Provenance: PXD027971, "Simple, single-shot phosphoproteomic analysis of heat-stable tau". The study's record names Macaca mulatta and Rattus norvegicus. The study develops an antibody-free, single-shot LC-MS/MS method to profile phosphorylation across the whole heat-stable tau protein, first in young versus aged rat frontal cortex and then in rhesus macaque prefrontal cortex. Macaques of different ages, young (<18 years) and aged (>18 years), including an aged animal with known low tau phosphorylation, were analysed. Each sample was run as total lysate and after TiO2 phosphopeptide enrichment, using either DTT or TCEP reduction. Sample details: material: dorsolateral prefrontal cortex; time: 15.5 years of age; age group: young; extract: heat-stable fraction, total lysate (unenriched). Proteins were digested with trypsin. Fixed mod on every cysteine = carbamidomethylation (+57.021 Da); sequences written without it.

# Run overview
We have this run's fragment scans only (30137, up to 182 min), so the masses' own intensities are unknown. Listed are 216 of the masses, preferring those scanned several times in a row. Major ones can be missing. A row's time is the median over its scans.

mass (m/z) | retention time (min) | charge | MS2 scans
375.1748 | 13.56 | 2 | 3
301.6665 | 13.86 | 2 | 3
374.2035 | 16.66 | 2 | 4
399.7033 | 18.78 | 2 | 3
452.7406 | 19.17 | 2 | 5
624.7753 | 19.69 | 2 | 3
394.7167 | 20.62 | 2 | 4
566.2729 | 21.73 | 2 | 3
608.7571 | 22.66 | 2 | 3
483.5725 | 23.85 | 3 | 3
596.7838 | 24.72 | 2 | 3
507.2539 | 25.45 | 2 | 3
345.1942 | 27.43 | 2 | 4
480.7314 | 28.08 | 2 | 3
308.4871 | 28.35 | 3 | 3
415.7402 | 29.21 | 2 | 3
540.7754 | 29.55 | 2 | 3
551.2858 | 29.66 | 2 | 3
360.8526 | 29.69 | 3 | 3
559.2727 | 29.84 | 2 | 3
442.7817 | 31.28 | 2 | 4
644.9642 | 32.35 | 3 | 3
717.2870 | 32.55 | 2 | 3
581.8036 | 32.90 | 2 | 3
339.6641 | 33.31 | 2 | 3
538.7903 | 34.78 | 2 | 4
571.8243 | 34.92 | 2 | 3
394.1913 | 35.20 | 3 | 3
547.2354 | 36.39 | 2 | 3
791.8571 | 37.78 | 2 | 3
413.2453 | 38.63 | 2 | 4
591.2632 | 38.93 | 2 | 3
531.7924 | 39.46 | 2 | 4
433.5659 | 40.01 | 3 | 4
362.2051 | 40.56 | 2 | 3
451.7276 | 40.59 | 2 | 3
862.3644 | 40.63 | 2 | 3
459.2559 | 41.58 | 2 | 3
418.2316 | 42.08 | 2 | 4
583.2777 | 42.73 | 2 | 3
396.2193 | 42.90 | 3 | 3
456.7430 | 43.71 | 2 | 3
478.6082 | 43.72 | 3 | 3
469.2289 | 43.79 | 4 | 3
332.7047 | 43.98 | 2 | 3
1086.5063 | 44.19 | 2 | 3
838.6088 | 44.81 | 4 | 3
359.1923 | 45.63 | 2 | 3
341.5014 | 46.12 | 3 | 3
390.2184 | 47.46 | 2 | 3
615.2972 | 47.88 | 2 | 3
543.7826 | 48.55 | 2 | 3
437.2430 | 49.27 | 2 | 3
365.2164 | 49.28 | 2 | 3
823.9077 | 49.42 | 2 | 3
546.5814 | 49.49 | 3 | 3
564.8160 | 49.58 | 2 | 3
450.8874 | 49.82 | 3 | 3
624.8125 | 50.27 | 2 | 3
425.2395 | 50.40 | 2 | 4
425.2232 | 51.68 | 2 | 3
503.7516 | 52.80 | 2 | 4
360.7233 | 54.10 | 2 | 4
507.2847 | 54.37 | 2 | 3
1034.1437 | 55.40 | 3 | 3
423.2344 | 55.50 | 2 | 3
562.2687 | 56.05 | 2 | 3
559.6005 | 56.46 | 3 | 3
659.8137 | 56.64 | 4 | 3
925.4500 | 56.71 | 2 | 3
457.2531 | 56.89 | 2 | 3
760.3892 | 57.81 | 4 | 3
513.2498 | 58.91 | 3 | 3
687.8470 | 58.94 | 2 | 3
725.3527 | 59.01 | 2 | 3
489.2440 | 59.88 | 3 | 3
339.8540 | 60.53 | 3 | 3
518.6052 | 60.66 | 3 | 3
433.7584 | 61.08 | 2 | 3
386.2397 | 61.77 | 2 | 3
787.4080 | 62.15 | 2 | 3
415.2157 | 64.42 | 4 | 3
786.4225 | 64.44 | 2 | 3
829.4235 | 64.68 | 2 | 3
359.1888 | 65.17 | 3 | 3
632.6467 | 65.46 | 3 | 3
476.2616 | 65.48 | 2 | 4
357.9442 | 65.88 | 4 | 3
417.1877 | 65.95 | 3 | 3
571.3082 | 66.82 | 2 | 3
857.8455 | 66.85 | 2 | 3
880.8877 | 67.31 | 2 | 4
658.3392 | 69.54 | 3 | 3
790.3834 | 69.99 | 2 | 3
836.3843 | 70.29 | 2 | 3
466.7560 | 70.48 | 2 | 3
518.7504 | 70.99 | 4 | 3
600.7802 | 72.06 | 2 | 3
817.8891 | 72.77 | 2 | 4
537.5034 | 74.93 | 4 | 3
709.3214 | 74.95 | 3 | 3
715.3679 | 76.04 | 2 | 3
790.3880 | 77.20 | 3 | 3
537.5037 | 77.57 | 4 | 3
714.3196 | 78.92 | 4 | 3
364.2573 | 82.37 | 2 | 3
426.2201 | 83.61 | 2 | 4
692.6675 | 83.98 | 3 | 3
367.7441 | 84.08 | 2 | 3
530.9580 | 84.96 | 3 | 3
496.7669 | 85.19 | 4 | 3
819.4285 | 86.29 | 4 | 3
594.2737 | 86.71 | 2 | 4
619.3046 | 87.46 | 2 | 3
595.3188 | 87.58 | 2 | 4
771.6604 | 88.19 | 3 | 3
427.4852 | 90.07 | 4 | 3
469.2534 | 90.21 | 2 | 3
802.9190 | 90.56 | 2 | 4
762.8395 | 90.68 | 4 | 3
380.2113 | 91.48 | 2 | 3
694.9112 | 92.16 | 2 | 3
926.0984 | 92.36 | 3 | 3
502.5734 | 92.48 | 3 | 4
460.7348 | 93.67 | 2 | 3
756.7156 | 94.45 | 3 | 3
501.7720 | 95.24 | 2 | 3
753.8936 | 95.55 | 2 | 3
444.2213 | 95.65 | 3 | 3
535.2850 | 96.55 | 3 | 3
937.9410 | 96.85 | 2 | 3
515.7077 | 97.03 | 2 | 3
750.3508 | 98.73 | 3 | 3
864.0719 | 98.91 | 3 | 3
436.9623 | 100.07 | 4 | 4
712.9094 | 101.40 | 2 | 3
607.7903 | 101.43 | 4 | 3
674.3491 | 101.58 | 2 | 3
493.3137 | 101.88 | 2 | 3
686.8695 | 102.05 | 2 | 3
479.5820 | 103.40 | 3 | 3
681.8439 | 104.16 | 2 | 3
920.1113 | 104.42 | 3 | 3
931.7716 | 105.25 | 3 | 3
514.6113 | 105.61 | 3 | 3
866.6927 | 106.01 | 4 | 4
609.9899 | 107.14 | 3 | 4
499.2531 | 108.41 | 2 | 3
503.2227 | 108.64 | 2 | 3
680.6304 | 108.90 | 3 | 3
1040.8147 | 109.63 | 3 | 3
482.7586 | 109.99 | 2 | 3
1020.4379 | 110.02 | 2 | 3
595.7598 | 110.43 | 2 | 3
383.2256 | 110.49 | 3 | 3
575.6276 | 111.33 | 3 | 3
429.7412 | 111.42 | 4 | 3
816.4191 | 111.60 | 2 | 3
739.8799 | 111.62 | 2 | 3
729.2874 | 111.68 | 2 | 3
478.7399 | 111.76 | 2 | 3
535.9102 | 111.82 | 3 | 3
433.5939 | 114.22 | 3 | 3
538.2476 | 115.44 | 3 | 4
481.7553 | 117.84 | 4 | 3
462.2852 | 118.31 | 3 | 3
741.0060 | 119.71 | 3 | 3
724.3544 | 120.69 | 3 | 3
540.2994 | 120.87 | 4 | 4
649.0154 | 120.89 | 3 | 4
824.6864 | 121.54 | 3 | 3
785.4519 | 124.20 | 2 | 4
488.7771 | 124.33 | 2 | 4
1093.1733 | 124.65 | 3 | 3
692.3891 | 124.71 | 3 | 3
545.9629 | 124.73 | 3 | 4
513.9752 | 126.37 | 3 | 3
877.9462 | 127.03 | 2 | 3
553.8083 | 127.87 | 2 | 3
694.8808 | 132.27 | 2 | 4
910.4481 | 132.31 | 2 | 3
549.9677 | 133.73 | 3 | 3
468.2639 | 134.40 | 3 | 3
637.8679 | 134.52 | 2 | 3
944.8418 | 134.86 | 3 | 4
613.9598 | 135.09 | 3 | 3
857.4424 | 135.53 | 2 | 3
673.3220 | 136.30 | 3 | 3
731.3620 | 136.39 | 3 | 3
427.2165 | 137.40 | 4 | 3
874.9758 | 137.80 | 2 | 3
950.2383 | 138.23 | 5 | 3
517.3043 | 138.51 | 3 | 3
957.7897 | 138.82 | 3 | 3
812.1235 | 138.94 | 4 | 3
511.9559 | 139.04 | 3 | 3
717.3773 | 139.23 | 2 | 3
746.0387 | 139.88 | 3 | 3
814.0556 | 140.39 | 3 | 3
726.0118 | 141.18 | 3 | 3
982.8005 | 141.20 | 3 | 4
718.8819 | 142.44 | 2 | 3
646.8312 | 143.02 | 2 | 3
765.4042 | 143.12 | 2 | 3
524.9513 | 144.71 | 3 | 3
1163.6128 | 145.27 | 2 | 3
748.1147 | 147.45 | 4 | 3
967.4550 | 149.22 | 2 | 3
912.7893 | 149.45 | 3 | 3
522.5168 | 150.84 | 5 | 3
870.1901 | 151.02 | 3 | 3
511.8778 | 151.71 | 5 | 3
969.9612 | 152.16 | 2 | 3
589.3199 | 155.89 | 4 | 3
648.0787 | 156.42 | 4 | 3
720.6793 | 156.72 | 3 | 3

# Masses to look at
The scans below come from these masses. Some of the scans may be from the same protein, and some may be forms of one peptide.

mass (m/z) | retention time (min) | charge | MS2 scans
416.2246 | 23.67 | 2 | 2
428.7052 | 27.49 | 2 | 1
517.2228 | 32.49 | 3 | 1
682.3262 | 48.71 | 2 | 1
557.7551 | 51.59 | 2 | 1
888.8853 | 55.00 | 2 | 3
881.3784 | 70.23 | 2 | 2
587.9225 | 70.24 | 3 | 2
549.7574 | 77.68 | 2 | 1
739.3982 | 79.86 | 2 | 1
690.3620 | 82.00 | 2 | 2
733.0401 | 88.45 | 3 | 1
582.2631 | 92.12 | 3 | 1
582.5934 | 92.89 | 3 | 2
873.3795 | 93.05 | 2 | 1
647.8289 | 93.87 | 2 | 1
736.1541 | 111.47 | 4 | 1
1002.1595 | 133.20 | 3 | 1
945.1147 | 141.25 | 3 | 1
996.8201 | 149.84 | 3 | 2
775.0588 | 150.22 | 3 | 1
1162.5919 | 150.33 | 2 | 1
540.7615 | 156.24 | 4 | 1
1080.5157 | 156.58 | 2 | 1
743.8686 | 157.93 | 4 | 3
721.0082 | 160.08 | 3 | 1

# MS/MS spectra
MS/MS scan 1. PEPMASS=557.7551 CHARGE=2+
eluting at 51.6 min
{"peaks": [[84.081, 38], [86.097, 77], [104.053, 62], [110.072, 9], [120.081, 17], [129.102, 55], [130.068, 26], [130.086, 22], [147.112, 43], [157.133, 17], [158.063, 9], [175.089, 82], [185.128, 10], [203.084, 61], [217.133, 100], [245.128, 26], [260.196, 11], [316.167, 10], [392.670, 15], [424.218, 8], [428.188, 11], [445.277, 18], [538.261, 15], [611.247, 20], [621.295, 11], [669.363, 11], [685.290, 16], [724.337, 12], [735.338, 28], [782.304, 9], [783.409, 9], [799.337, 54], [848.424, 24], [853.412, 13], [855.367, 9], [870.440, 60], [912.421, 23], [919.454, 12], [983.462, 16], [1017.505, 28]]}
Top candidate: MALNM[+15.9949]NNYK
Confidence: confident
Lower-ranked matches: nothing close
Protein: LIM and SH3 domain protein 1 (NEBL, A0A1D5RAK7)
Peak identities:
147.11,y1
424.22,y3
538.26,y4
685.29,y5
799.34,y6
912.42,y7
983.46,y8
203.08,b2
316.17,b3
129.10,y1-18
130.09,y1-17
621.30,y5-64
735.34,y6-64
782.30,y6-17
848.42,y7-64
919.45,y8-64
175.09,a2
157.13,int(AL-28)
185.13,int(AL)
84.08,immonium K-17
86.10,immonium L/I
104.05,immonium M
Probably co-isolated: PFSNSHNALK (2+, m/z 557.79): b2 245.13, y2 260.20, y4 445.28, y6 669.36, y7 783.41, b8 855.37, y8 870.44, y9 1017.51

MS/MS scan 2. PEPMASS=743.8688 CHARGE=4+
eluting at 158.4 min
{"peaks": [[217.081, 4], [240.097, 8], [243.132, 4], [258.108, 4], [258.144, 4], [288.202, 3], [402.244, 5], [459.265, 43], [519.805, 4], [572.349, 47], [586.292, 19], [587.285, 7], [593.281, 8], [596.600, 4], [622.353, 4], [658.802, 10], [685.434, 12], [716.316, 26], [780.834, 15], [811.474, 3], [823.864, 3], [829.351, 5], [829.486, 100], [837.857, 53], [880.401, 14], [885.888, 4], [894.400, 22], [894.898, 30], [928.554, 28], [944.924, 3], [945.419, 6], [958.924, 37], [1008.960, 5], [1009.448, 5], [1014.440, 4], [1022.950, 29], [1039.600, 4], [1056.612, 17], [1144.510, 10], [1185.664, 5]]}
Top candidate: RVTNDARENEMDENLEQVSGIIGNLR
Confidence: confident
Lower-ranked matches: nothing close
Protein: Synaptosomal-associated protein 25 (SNAP25, P60877)
Peak identities:
288.20,y2
402.24,y3
459.27,y4
572.35,y5
685.43,y6
829.49,y8
928.55,y9
1056.61,y10
1185.66,y11
586.29,b5
593.28,b10^2
658.80,b11^2
716.32,b12^2
780.83,b13^2
837.86,b14^2
894.40,b15^2
596.60,b15^3
958.92,b16^2
1022.95,b17^2
1144.51,b20^2
811.47,y8-18
519.81,y10-18^2
829.35,b14-17^2
885.89,b15-17^2
1014.44,b17-17^2
240.10,int(EQ-18)
243.13,int(LE)
258.11,int(EQ)
258.14,int(SGI)
894.90,b15^2 13C

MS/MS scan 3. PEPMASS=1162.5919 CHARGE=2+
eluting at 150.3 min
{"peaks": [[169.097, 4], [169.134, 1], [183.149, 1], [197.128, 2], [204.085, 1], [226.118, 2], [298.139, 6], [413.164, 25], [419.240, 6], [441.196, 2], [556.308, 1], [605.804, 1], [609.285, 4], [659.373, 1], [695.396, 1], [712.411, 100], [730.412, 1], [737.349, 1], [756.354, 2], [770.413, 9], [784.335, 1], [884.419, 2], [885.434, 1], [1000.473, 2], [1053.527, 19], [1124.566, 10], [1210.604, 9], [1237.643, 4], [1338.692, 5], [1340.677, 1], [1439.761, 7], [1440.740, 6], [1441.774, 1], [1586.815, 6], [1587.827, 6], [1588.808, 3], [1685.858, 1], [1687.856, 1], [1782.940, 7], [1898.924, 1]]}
Top candidate: GAPAEDPVFTTLAPEDPPVPFR as its M+1 isotope
Confidence: confident
Lower-ranked matches: nothing close
Protein: CS025 protein (C19orf25, H9FQC3)
Peak identities:
419.24,y3
712.41,y6
1053.53,y9
1124.57,y10
1237.64,y11
1338.69,y12
1439.76,y13
1586.82,y14
1685.86,y15
1782.94,y16
226.12,b3
737.35,b8
884.42,b9
695.40,y6-17
169.10,int(AP)
169.13,int(PV-28)
197.13,int(PV)
298.14,int(PAE)
413.16,int(PAED)
441.20,int(EDPV)
609.29,int(PAEDPV)
659.37,int(PVFTTL)
1587.83,y14 13C

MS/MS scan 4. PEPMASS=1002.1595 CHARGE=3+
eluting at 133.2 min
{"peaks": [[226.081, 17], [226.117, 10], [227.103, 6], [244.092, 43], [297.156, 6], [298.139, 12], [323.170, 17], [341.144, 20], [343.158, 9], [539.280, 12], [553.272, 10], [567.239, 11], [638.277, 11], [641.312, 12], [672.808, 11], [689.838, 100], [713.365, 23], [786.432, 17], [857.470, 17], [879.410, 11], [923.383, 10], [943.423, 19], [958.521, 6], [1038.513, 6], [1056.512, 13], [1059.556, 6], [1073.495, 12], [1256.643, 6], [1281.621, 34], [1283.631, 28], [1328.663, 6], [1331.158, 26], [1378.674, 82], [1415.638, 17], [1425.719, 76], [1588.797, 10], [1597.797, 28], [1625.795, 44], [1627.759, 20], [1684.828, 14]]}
Top candidate: not identified
A peptide near this m/z would explain some peaks: ENVPENSRPATGYPLPPQIFNESQYR (3+, m/z 1001.83): b2 244.09, b3 343.16, y4 553.27, y7 943.42, y8 1056.51, y10 1281.62, y11 1378.67, b15 1625.80

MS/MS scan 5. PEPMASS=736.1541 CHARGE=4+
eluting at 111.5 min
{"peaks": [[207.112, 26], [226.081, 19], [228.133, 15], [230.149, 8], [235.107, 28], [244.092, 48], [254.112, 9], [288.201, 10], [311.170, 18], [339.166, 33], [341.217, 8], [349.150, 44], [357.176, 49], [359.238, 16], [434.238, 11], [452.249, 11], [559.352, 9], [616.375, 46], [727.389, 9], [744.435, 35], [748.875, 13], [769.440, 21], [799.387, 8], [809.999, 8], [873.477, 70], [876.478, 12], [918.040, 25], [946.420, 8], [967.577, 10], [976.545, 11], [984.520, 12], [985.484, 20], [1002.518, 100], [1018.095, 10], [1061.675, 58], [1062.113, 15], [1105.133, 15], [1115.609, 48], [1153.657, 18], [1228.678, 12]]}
Top candidate: YANLSSPSSTVSESQLTKPGVIRPVPVK
Confidence: fairly confident
Lower-ranked matches: nothing close
Protein: a variant or close relative of Muscular LMNA interacting protein (MLIP, F7EI76)
Peak identities:
1061.68,y10
810.00,y15^2
918.04,y17^2
967.58,y18^2
1018.10,y19^2
1105.13,y21^2
1153.66,y22^2
769.44,y22^3
235.11,b2
349.15,b3
207.11,a2
Probably co-isolated: ENLLEEQGSIALR (2+, m/z 736.39): b2 244.09, y2 288.20, b3 357.18, y3 359.24, y5 559.35, y6 616.38, y7 744.44, y8 873.48, y9 1002.52, y10 1115.61, y11 1228.68

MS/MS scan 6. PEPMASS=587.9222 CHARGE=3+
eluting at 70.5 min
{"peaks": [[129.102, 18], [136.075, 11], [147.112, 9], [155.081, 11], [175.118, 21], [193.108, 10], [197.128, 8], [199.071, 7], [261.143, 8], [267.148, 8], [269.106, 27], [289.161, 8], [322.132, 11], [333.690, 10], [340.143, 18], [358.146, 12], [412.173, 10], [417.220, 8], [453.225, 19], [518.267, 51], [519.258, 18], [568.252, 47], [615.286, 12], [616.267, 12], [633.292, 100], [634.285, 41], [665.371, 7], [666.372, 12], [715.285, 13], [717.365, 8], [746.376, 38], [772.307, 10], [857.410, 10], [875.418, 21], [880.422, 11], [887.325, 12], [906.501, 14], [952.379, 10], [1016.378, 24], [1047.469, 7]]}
Top candidate: HMALDM[+15.9949]GN[+0.9840]EIDTQNR
Confidence: confident
Lower-ranked matches: nothing close
Protein: Synaptosomal-associated protein 25 (SNAP25, P60877)
Peak identities:
175.12,y1
289.16,y2
417.22,y3
518.27,y4
633.29,y5
746.38,y6
875.42,y7
1047.47,y9
269.11,b2
340.14,b3
453.23,b4
568.25,b5
715.29,b6
358.15,b6^2
772.31,b7
887.33,b8
1016.38,b9
615.29,y5-18
616.27,y5-17
857.41,y7-18
322.13,b3-18
952.38,b9-64

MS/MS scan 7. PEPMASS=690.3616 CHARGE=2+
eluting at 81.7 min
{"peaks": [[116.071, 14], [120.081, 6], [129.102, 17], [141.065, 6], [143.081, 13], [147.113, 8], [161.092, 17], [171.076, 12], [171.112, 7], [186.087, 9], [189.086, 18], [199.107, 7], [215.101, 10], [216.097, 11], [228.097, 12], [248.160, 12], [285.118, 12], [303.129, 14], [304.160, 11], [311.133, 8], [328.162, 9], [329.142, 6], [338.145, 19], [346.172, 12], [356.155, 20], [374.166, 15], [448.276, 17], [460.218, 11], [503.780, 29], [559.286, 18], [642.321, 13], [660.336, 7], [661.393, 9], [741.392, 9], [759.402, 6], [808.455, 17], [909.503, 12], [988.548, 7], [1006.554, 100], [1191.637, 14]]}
Top candidate: STGGAPTFNVTVTK
Confidence: confident
Lower-ranked matches: nothing close
Protein: Profilin (PFN1, F7H2A5)
Peak identities:
147.11,y1
248.16,y2
448.28,y4
661.39,y6
808.46,y7
909.50,y8
1006.55,y9
503.78,y9^2
1191.64,y12
189.09,b2
303.13,b4
374.17,b5
129.10,y1-18
988.55,y9-18
171.08,b2-18
228.10,b3-18
285.12,b4-18
356.16,b5-18
161.09,a2
346.17,a5
171.11,int(PT-28)
186.09,int(GGA)
199.11,int(PT)
216.10,int(TGG)
460.22,int(PTFN)
559.29,int(PTFNV)
660.34,int(PTFNVT)
120.08,immonium F

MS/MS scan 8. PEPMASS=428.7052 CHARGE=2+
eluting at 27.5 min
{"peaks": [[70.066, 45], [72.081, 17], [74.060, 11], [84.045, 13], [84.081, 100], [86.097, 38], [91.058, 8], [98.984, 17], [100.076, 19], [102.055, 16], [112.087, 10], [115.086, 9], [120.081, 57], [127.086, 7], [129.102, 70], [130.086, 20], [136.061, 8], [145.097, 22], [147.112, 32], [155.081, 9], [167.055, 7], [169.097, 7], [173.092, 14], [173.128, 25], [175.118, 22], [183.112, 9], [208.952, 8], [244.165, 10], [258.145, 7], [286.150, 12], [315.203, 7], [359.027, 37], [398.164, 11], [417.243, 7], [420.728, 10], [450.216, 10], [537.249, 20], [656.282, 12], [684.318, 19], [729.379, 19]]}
Top candidate: ATFSSSEK
Confidence: confident
Lower-ranked matches: nothing close
Protein: Muscular LMNA interacting protein (MLIP, F7EI76)
Peak identities:
147.11,y1
450.22,y4
537.25,y5
684.32,y6
173.09,b2
129.10,y1-18
130.09,y1-17
258.15,y2-18
155.08,b2-18
145.10,a2
74.06,immonium T
84.05,immonium E-18
84.08,immonium K-17
102.06,immonium E
120.08,immonium F

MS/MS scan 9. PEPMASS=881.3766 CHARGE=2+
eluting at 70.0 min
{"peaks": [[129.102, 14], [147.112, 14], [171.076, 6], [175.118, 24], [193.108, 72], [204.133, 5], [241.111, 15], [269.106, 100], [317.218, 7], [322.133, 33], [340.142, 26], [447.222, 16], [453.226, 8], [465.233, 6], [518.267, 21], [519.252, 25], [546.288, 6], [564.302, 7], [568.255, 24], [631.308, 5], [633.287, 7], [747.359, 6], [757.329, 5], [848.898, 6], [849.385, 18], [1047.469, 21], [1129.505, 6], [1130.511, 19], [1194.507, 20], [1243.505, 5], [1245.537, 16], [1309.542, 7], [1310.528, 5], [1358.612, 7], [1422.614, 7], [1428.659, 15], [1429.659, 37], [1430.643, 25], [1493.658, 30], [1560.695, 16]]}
The same neutral mass as scan 6, in a different charge state. A modification may sit on another residue here, which would move the fragments between the two sites. Recurring here: scan 6's b2, b3, b4, b5, y1 and y9.
Top candidate: HMALDM[+15.9949]GNEIDTQN[+0.9840]R
Confidence: leaning
Lower-ranked matches: HMALDM[+15.9949]GNEIDTQ[+0.9840]NR (doubtful)
Protein: Synaptosomal-associated protein 25 (SNAP25, P60877)
Peak identities (best match):
175.12,y1
519.25,y4
747.36,y6
1047.47,y9
1194.51,y10
1309.54,y11
1422.61,y12
1493.66,y13
269.11,b2
340.14,b3
453.23,b4
568.26,b5
1243.51,b11
1130.51,y10-64
1245.54,y11-64
1358.61,y12-64
1429.66,y13-64
1560.70,y14-64
322.13,b3-18
241.11,a2
849.39,prec-64^2

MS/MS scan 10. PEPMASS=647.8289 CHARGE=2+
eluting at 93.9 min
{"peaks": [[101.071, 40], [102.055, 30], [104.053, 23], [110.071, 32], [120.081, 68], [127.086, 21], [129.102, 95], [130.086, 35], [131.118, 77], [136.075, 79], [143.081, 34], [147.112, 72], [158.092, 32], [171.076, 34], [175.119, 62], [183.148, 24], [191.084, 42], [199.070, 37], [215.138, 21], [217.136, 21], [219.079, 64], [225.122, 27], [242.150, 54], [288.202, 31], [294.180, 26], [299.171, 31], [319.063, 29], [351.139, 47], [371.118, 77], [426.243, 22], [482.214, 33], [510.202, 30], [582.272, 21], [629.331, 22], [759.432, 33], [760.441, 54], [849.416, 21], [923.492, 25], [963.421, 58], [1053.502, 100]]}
Top candidate: LQGMQQSDLFK
Confidence: fairly confident
Lower-ranked matches: nothing close
Protein: Muscular LMNA interacting protein (MLIP, F7EI76)
Peak identities:
147.11,y1
294.18,y2
1053.50,y9
242.15,b2
299.17,b3
129.10,y1-18
130.09,y1-17
582.27,y10-18^2
225.12,b2-17
101.07,immonium Q
104.05,immonium M
120.08,immonium F

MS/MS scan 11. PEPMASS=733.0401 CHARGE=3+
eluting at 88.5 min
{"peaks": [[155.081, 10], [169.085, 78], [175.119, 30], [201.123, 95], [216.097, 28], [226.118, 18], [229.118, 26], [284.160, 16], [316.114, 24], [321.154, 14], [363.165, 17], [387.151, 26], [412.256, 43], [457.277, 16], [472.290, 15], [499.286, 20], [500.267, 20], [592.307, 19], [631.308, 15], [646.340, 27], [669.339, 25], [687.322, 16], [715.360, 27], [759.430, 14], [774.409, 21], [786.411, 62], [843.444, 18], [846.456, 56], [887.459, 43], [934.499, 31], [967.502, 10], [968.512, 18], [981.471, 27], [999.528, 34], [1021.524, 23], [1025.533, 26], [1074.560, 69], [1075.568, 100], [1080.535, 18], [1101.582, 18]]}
Top candidate: AQQGLYQAPGPSPQFQSPPAK
Confidence: fairly confident
Lower-ranked matches: nothing close
Protein: Breast cancer anti-estrogen resistance protein 1 (BCAR1, A0A5F7ZPW7)
Peak identities:
412.26,y4
499.29,y5
774.41,y7
999.53,y9
500.27,y9^2
592.31,y11^2
669.34,y13^2
201.12,y2-17
226.12,int(APG)
363.17,int(YQA)

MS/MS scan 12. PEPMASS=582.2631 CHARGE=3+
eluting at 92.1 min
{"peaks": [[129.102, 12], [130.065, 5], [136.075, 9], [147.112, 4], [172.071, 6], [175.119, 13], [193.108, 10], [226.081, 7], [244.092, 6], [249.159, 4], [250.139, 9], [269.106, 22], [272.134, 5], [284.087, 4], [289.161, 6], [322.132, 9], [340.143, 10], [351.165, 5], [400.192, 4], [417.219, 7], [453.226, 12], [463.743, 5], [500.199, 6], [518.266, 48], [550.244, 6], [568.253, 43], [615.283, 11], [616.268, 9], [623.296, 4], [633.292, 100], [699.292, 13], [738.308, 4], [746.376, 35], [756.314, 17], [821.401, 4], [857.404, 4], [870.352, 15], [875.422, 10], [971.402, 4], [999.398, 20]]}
Against scan 6, the neutral mass is about 16.98 Da lighter. The peaks in common include that scan's b5, y1, y2, y3, y4, y5, y6 and y7. Shifted by that mass: that scan's b8 to 870.35, b9 to 999.40.
Top candidate: HMALDMGNEIDTQNR
Confidence: confident
Lower-ranked matches: nothing close
Protein: Synaptosomal-associated protein 25 (SNAP25, P60877)
Peak identities:
175.12,y1
289.16,y2
417.22,y3
518.27,y4
633.29,y5
746.38,y6
875.42,y7
269.11,b2
340.14,b3
453.23,b4
568.25,b5
699.29,b6
756.31,b7
870.35,b8
999.40,b9
500.20,b9^2
272.13,y2-17
400.19,y3-17
615.28,y5-18
616.27,y5-17
857.40,y7-18
322.13,b3-18
550.24,b5-18
738.31,b7-18
971.40,a9
172.07,int(GN)
226.08,int(NE-18)
244.09,int(NE)

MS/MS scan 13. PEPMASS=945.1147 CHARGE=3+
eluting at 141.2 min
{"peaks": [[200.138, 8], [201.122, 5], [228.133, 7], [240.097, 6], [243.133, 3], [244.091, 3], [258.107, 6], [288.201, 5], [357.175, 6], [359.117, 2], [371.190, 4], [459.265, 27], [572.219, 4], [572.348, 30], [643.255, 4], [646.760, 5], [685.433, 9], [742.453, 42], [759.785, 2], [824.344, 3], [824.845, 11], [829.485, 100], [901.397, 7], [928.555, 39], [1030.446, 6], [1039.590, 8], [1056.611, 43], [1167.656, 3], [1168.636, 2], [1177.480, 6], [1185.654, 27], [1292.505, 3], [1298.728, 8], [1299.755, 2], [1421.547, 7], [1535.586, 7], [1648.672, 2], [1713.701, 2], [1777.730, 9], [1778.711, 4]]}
Relative to scan 2, this peptide measures about 139.12 Da lighter. Recurring here: scan 2's y2, y4, y5, y6, y8, y9, y10 and y11. Shifted by that mass, divided by the ion's charge: that scan's b12^2 to 646.76 (b11^2 here), b15^2 to 824.85 (b14^2 here).
Top candidate: VTNDAREN[+0.9840]EM[+15.9949]DENLEQVSGIIGNLR
Confidence: tentative
Lower-ranked matches: VTN[+0.9840]DARENEM[+15.9949]DENLEQVSGIIGNLR (doubtful)
Protein: Synaptosomal-associated protein 25 (SNAP25, P60877)
Peak identities (best match):
288.20,y2
459.27,y4
572.35,y5
685.43,y6
742.45,y7
829.49,y8
928.56,y9
1056.61,y10
1185.65,y11
1298.73,y12
201.12,b2
901.40,b8
1030.45,b9
1177.48,b10
1292.51,b11
646.76,b11^2
1421.55,b12
1535.59,b13
1648.67,b14
824.85,b14^2
1777.73,b15
1039.59,y10-17
1167.66,y11-18
1168.64,y11-17
759.79,b13-17^2
200.14,int(NL-28)
228.13,int(NL)
240.10,int(EQ-18)
243.13,int(LE)
244.09,int(EN)
258.11,int(EQ)
357.18,int(ENL)
359.12,int(DEN)
371.19,int(LEQ)

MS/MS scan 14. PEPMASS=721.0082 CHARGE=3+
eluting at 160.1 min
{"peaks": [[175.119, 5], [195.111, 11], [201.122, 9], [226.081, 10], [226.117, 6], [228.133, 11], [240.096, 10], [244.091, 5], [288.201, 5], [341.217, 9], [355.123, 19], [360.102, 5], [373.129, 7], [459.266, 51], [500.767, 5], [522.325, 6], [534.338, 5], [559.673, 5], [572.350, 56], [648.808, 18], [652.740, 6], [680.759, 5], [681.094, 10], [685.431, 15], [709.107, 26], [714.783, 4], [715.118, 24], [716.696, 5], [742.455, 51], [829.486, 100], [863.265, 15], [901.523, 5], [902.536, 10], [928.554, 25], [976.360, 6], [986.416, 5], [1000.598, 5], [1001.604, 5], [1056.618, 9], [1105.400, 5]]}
Against scan 2, the neutral mass is about 811.44 Da lighter. Shared peaks include that scan's y2, y4, y5, y6, y8, y9 and y10.
Top candidate: ENEMDEN[+0.9840]LEQVSGIIGNLR
Confidence: fairly confident
Lower-ranked matches: nothing close
Protein: Synaptosomal-associated protein 25 (SNAP25, P60877)
Peak identities:
175.12,y1
288.20,y2
459.27,y4
572.35,y5
685.43,y6
742.46,y7
829.49,y8
928.55,y9
1056.62,y10
244.09,b2
373.13,b3
863.27,b7
976.36,b8
1105.40,b9
226.08,b2-18
355.12,b3-18
228.13,int(QV)
341.22,int(GIIG)
360.10,int(DEN[+0.9840])

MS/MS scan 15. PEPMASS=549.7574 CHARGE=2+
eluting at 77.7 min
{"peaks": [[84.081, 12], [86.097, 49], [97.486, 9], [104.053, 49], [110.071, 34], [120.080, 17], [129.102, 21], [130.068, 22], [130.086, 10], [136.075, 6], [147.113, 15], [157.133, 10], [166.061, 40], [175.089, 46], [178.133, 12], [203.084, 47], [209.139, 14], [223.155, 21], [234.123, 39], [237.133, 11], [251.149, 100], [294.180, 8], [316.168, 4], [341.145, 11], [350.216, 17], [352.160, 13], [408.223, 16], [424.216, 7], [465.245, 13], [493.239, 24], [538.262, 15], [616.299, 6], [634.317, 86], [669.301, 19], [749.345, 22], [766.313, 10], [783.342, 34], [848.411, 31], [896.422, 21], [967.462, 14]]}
Relative to scan 1, the neutral mass is about 16.00 Da lighter. Recurring here: scan 1's b2, b3, y1, y3 and y4. Shifted by that mass: that scan's y5 to 669.30, y6 to 783.34, y7 to 896.42, y8 to 967.46.
Top candidate: MALNMNNYK
Confidence: confident
Lower-ranked matches: nothing close
Protein: LIM and SH3 domain protein 1 (NEBL, A0A1D5RAK7)
Peak identities:
147.11,y1
424.22,y3
538.26,y4
669.30,y5
783.34,y6
896.42,y7
967.46,y8
203.08,b2
316.17,b3
129.10,y1-18
130.09,y1-17
766.31,y6-17
175.09,a2
84.08,immonium K-17
86.10,immonium L/I
104.05,immonium M
136.08,immonium Y
Probably co-isolated: LHVDPENFK (2+, m/z 549.78): b2 251.15, y2 294.18, b3 350.22, y3 408.22, b4 465.25, y5 634.32, y6 749.35, y7 848.41

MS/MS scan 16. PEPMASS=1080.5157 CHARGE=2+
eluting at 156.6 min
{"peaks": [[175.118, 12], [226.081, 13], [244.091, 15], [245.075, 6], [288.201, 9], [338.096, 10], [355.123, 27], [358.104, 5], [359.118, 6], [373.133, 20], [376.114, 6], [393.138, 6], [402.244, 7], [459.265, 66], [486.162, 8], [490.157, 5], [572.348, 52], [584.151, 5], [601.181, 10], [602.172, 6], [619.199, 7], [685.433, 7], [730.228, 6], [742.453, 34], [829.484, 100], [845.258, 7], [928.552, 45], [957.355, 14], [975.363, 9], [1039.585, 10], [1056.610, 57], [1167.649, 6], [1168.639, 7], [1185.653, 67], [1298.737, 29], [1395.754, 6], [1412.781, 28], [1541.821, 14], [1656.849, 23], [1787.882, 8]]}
Against scan 14, this peptide measures about 0.99 Da lighter. Shared peaks include that scan's y2, y4, y5, y6, y7, y8, y9 and y10. Moved by the same mass: that scan's b8 to 975.36.
Top candidate: ENEMDENLEQVSGIIGNLR
Confidence: confident
Lower-ranked matches: nothing close
Protein: Synaptosomal-associated protein 25 (SNAP25, P60877)
Peak identities:
175.12,y1
288.20,y2
402.24,y3
459.27,y4
572.35,y5
685.43,y6
742.45,y7
829.48,y8
928.55,y9
1056.61,y10
1185.65,y11
1298.74,y12
1412.78,y13
1541.82,y14
1656.85,y15
1787.88,y16
244.09,b2
373.13,b3
619.20,b5
975.36,b8
1039.59,y10-17
1167.65,y11-18
1395.75,y13-17
226.08,b2-18
355.12,b3-18
486.16,b4-18
602.17,b5-17
730.23,b6-18
845.26,b7-17
957.36,b8-18
245.08,int(DE)
358.10,int(EMD-18)
359.12,int(DEN)
376.11,int(EMD)
490.16,int(NEMD)

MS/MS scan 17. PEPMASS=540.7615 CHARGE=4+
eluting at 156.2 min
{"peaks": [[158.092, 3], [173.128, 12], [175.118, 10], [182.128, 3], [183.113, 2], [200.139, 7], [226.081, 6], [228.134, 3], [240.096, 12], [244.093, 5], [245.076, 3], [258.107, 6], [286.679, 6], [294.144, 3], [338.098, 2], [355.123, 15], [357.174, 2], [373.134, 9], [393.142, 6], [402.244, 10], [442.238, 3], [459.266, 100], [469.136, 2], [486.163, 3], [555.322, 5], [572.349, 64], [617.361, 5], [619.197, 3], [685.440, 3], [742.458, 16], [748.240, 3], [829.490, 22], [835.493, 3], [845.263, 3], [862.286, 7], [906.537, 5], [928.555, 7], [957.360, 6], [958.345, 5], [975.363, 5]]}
Same neutral mass as scan 16, at another charge and at about the same time. The peaks in common include that scan's y1, y3, y4, y5, y6, y7, y8 and y9.
Top candidate: ENEMDENLEQVSGIIGNLR
Confidence: confident
Lower-ranked matches: nothing close
Protein: Synaptosomal-associated protein 25 (SNAP25, P60877)
Peak identities:
175.12,y1
402.24,y3
459.27,y4
572.35,y5
286.68,y5^2
685.44,y6
742.46,y7
829.49,y8
928.56,y9
244.09,b2
373.13,b3
619.20,b5
748.24,b6
862.29,b7
975.36,b8
158.09,y1-17
442.24,y4-17
555.32,y5-17
226.08,b2-18
355.12,b3-18
486.16,b4-18
845.26,b7-17
957.36,b8-18
958.35,b8-17
200.14,int(NL-28)
228.13,int(NL)
240.10,int(EQ-18)
245.08,int(DE)
258.11,int(EQ)
357.17,int(ENL)

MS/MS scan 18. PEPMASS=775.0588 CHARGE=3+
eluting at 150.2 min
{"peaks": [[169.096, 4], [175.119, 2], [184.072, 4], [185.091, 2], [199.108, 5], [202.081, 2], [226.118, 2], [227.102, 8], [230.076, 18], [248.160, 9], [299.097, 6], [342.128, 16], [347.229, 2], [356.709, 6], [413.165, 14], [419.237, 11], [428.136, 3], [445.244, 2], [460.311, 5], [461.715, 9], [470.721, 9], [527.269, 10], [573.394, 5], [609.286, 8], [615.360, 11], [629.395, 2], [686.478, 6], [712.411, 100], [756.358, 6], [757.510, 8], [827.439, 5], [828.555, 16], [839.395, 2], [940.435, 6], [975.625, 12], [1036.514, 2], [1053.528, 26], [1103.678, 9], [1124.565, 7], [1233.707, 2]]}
Top candidate: GAPAEDPVFTTLAPEDPPVPFR
Confidence: fairly confident
Lower-ranked matches: nothing close
Protein: CS025 protein (C19orf25, H9FQC3)
Peak identities:
175.12,y1
419.24,y3
615.36,y5
712.41,y6
356.71,y6^2
827.44,y7
1053.53,y9
527.27,y9^2
1124.57,y10
226.12,b3
1036.51,y9-17
169.10,int(AP)
199.11,int(PE-28)
227.10,int(PE)
342.13,int(EDP)
413.17,int(PAED)
445.24,int(PVFT)
609.29,int(PAEDPV)

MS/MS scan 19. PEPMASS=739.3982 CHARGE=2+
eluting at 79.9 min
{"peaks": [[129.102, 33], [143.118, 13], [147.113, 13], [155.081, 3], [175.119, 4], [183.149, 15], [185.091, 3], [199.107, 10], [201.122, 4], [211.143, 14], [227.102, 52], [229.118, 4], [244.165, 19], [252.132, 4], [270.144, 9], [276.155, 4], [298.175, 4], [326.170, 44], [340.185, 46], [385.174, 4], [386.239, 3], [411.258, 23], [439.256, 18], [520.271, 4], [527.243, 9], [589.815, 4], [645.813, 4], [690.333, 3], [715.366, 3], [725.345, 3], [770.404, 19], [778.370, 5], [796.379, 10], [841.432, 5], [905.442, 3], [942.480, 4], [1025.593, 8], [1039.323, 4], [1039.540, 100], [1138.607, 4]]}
Top candidate: IPEVPTAPATDAAPK
Confidence: confident
Lower-ranked matches: nothing close
Protein: Septin 9 (SEPTIN9, A0A1D5RAF7)
Peak identities:
147.11,y1
244.17,y2
386.24,y4
770.40,y8
841.43,y9
942.48,y10
1039.54,y11
520.27,y11^2
1138.61,y12
211.14,b2
340.19,b3
439.26,b4
129.10,y1-18
298.18,y3-17
183.15,a2
411.26,a4
199.11,int(PT)
201.12,int(EV-28)
227.10,int(PE)
229.12,int(EV)
252.13,int(PTA-18)
270.14,int(PTA)
326.17,int(PEV)
385.17,int(PATD)
527.24,int(PATDAA)

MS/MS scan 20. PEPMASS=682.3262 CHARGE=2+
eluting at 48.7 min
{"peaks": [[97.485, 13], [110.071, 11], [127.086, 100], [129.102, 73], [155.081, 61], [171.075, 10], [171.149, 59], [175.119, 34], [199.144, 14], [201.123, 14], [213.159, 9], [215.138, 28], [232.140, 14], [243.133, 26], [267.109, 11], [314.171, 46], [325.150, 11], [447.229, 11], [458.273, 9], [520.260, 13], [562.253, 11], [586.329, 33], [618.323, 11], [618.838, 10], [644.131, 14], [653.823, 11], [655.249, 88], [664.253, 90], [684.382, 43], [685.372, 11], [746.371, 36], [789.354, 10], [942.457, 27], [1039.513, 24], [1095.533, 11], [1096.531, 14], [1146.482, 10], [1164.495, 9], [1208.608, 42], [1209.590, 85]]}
Top candidate: none found

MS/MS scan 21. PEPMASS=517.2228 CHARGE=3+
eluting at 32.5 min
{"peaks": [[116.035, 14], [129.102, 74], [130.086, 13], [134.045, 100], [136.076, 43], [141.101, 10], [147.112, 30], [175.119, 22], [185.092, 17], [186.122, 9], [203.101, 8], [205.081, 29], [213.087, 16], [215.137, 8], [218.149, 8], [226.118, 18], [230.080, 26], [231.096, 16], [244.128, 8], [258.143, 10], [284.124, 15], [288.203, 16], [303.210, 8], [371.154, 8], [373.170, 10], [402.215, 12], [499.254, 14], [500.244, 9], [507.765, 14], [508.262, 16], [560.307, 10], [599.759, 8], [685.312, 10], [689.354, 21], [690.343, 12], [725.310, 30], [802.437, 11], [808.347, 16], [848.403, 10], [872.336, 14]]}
Top candidate: no confident match

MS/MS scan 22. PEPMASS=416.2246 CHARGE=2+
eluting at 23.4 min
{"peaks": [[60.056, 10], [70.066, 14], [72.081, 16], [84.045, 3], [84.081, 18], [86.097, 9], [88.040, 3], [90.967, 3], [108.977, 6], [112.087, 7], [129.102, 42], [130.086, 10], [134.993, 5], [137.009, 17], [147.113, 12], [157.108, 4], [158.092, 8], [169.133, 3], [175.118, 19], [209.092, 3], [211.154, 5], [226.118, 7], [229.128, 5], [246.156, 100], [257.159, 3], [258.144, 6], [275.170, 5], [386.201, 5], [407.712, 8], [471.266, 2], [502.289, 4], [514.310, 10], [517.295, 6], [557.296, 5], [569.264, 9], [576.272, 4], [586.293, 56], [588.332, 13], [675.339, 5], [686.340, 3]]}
Top candidate: RVTNDAR
Confidence: confident
Lower-ranked matches: nothing close
Protein: Synaptosomal-associated protein 25 (SNAP25, P60877)
Peak identities:
175.12,y1
246.16,y2
576.27,y5
675.34,y6
471.27,b4
586.29,b5
157.11,y1-18
158.09,y1-17
229.13,y2-17
569.26,b5-17
407.71,prec-17^2
72.08,immonium V
88.04,immonium D
112.09,immonium R-17

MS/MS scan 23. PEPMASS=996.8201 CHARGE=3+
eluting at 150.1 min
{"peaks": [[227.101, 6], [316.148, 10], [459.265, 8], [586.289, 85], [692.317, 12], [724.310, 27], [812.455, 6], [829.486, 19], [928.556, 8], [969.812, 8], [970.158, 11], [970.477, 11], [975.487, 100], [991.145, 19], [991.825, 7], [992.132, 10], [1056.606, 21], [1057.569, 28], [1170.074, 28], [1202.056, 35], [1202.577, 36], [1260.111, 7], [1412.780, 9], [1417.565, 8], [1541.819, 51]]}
Relative to scan 2, this peptide measures about 15.99 Da heavier. The peaks in common include that scan's b5, y4, y8, y9 and y10. Moved by the same mass, divided by the ion's charge: scan 2's b12^2 to 724.31.
Top candidate: RVTNDARENEM[+15.9949]DENLEQVSGIIGNLR
Confidence: fairly confident
Lower-ranked matches: nothing close
Protein: Synaptosomal-associated protein 25 (SNAP25, P60877)
Peak identities:
459.27,y4
829.49,y8
928.56,y9
1056.61,y10
1412.78,y13
1541.82,y14
586.29,b5
724.31,b12^2
812.46,y8-17
975.49,prec-64^3
991.15,prec-17^3

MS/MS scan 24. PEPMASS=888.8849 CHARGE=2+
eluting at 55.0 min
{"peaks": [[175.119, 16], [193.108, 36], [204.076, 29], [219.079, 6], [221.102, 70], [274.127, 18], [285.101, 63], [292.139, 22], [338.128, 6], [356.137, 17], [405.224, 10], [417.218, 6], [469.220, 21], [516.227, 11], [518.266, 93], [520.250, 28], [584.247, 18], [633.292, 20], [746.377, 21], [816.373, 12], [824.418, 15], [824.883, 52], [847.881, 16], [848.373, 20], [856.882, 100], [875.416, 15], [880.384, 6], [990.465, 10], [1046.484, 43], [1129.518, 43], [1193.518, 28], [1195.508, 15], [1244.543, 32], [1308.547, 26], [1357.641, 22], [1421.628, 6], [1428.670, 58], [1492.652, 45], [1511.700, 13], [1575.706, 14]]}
Compared with scan 6, the neutral mass is about 15.01 Da heavier. Recurring here: scan 6's y1, y3, y4, y5, y6 and y7.
Top candidate: HM[+15.9949]ALDM[+15.9949]GNEIDTQNR
Confidence: confident
Lower-ranked matches: nothing close
Protein: Synaptosomal-associated protein 25 (SNAP25, P60877)
Peak identities:
175.12,y1
417.22,y3
518.27,y4
633.29,y5
746.38,y6
875.42,y7
1046.48,y9
1193.52,y10
1308.55,y11
1421.63,y12
1492.65,y13
285.10,b2
356.14,b3
469.22,b4
584.25,b5
1129.52,y10-64
1244.54,y11-64
1428.67,y13-64
1575.71,y14-64
221.10,b2-64
292.14,b3-64
338.13,b3-18
405.22,b4-64
520.25,b5-64
1195.51,b11-64
856.88,prec-64^2
219.08,int(M[+15.9949]A)

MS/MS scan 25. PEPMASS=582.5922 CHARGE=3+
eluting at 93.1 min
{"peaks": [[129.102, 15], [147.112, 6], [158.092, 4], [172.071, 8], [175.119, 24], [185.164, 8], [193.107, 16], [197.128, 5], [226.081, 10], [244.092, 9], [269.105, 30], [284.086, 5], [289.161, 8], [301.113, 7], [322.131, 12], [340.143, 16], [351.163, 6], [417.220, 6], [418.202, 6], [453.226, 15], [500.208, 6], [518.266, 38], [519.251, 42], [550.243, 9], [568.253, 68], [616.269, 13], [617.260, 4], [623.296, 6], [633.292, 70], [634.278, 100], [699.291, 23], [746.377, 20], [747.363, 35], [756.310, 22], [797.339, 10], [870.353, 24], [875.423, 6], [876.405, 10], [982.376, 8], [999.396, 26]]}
Against scan 12, this peptide measures about 0.99 Da heavier. Recurring here: that scan's b5, b6, b7, b8, b9, b9^2, y1 and y2. Shifted by that mass: scan 12's y3 to 418.20, y4 to 519.25, y5 to 634.28, y6 to 747.36, y7 to 876.41.
Top candidate: HMALDMGNEIDTQ[+0.9840]NR
Confidence: leaning
Lower-ranked matches: HMALDMGNEIDTQN[+0.9840]R (doubtful); HMALDMGNEIDTQNR as its M+1 isotope (doubtful)
Protein: Synaptosomal-associated protein 25 (SNAP25, P60877)
Peak identities (best match):
175.12,y1
289.16,y2
418.20,y3
519.25,y4
634.28,y5
747.36,y6
876.41,y7
269.11,b2
340.14,b3
453.23,b4
568.25,b5
699.29,b6
756.31,b7
870.35,b8
999.40,b9
500.21,b9^2
158.09,y1-17
616.27,y5-18
322.13,b3-18
550.24,b5-18
982.38,b9-17
172.07,int(GN)
226.08,int(NE-18)
244.09,int(NE)
301.11,int(GNE)

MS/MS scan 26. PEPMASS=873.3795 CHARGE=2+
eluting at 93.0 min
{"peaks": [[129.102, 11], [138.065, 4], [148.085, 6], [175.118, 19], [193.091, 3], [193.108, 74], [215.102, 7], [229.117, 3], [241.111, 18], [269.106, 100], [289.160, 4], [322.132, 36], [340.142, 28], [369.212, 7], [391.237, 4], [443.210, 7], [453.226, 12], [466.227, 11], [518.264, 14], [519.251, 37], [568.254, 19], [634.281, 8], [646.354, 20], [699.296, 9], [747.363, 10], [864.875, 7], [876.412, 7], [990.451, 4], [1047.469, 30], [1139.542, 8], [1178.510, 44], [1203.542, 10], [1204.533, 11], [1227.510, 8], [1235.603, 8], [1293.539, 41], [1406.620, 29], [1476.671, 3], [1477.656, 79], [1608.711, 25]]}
Compared with scan 12, the neutral mass is about 0.98 Da heavier. The peaks in common include that scan's b2, b3, b4, b5, b6, y1 and y2. Moved by the same mass: scan 12's y4 to 519.25, y5 to 634.28, y6 to 747.36, y7 to 876.41.
Top candidate: HMALDMGNEIDTQ[+0.9840]NR
Confidence: leaning
Lower-ranked matches: HMALDMGNEIDTQN[+0.9840]R (doubtful)
Protein: Synaptosomal-associated protein 25 (SNAP25, P60877)
Peak identities (best match):
175.12,y1
289.16,y2
519.25,y4
634.28,y5
747.36,y6
876.41,y7
990.45,y8
1047.47,y9
1178.51,y10
1293.54,y11
1406.62,y12
1477.66,y13
1608.71,y14
269.11,b2
340.14,b3
453.23,b4
568.25,b5
699.30,b6
1227.51,b11
322.13,b3-18
241.11,a2
864.88,prec-17^2
229.12,int(LD)

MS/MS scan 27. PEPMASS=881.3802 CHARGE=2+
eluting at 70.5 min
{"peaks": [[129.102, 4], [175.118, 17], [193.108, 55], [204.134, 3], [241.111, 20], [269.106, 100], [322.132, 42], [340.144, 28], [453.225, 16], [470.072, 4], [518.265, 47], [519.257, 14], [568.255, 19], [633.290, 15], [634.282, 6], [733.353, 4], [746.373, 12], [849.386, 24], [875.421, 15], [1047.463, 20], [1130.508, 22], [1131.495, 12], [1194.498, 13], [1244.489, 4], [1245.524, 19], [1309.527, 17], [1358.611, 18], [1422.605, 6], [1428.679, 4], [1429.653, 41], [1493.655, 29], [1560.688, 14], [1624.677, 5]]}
The same neutral mass as scan 6, in a different charge state and at about the same time. Shared peaks include scan 6's b4, b5, y1, y4, y5, y6, y7 and y9.
Top candidate: HMALDM[+15.9949]GN[+0.9840]EIDTQNR
Confidence: confident
Lower-ranked matches: nothing close
Protein: Synaptosomal-associated protein 25 (SNAP25, P60877)
Peak identities:
175.12,y1
518.27,y4
633.29,y5
746.37,y6
875.42,y7
1047.46,y9
1194.50,y10
1309.53,y11
1422.61,y12
1493.66,y13
1624.68,y14
269.11,b2
340.14,b3
453.23,b4
568.26,b5
1244.49,b11
1130.51,y10-64
1245.52,y11-64
1358.61,y12-64
1429.65,y13-64
1560.69,y14-64
322.13,b3-18
241.11,a2

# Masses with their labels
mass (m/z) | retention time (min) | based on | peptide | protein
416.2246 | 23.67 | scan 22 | RVTNDAR | SNAP25
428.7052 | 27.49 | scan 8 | ATFSSSEK | MLIP
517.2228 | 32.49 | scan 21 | not assigned | -
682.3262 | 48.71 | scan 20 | not assigned | -
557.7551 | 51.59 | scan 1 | MALNM[+15.9949]NNYK | NEBL
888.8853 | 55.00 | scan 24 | HM[+15.9949]ALDM[+15.9949]GNEIDTQNR | SNAP25
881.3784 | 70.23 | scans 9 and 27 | HMALDM[+15.9949]GN[+0.9840]EIDTQNR | SNAP25
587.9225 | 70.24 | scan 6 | HMALDM[+15.9949]GN[+0.9840]EIDTQNR | SNAP25
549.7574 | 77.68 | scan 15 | MALNMNNYK | NEBL
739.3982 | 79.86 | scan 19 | IPEVPTAPATDAAPK | SEPTIN9
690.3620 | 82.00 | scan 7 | STGGAPTFNVTVTK | PFN1
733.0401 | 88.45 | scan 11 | AQQGLYQAPGPSPQFQSPPAK | BCAR1
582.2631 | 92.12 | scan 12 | HMALDMGNEIDTQNR | SNAP25
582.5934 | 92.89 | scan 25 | HMALDMGNEIDTQ[+0.9840]NR (modification uncertain) | SNAP25
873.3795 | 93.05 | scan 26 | HMALDMGNEIDTQ[+0.9840]NR (site uncertain) | SNAP25
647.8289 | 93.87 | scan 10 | LQGMQQSDLFK | MLIP
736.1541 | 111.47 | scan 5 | YANLSSPSSTVSESQLTKPGVIRPVPVK | a variant or close relative of MLIP
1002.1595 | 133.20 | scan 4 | not assigned | -
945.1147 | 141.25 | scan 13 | VTNDAREN[+0.9840]EM[+15.9949]DENLEQVSGIIGNLR (site uncertain) | SNAP25
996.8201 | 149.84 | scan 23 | RVTNDARENEM[+15.9949]DENLEQVSGIIGNLR | SNAP25
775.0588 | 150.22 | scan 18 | GAPAEDPVFTTLAPEDPPVPFR | C19orf25
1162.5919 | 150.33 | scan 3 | GAPAEDPVFTTLAPEDPPVPFR as its M+1 isotope | C19orf25
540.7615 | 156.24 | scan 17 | ENEMDENLEQVSGIIGNLR | SNAP25
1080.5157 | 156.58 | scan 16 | ENEMDENLEQVSGIIGNLR | SNAP25
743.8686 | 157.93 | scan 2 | RVTNDARENEMDENLEQVSGIIGNLR | SNAP25
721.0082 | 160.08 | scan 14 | ENEMDEN[+0.9840]LEQVSGIIGNLR | SNAP25

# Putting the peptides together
- Scans 2, 6, 9, 12, 13, 14, 16, 17, 22, 23, 24, 25, 26 and 27: 5 peptides of Synaptosomal-associated protein 25 (SNAP25, P60877). These scans cover residues 136-176 of its 206 residues.
- Scans 5, 8 and 10: 3 peptides of Muscular LMNA interacting protein (MLIP, F7EI76) or of its close relatives.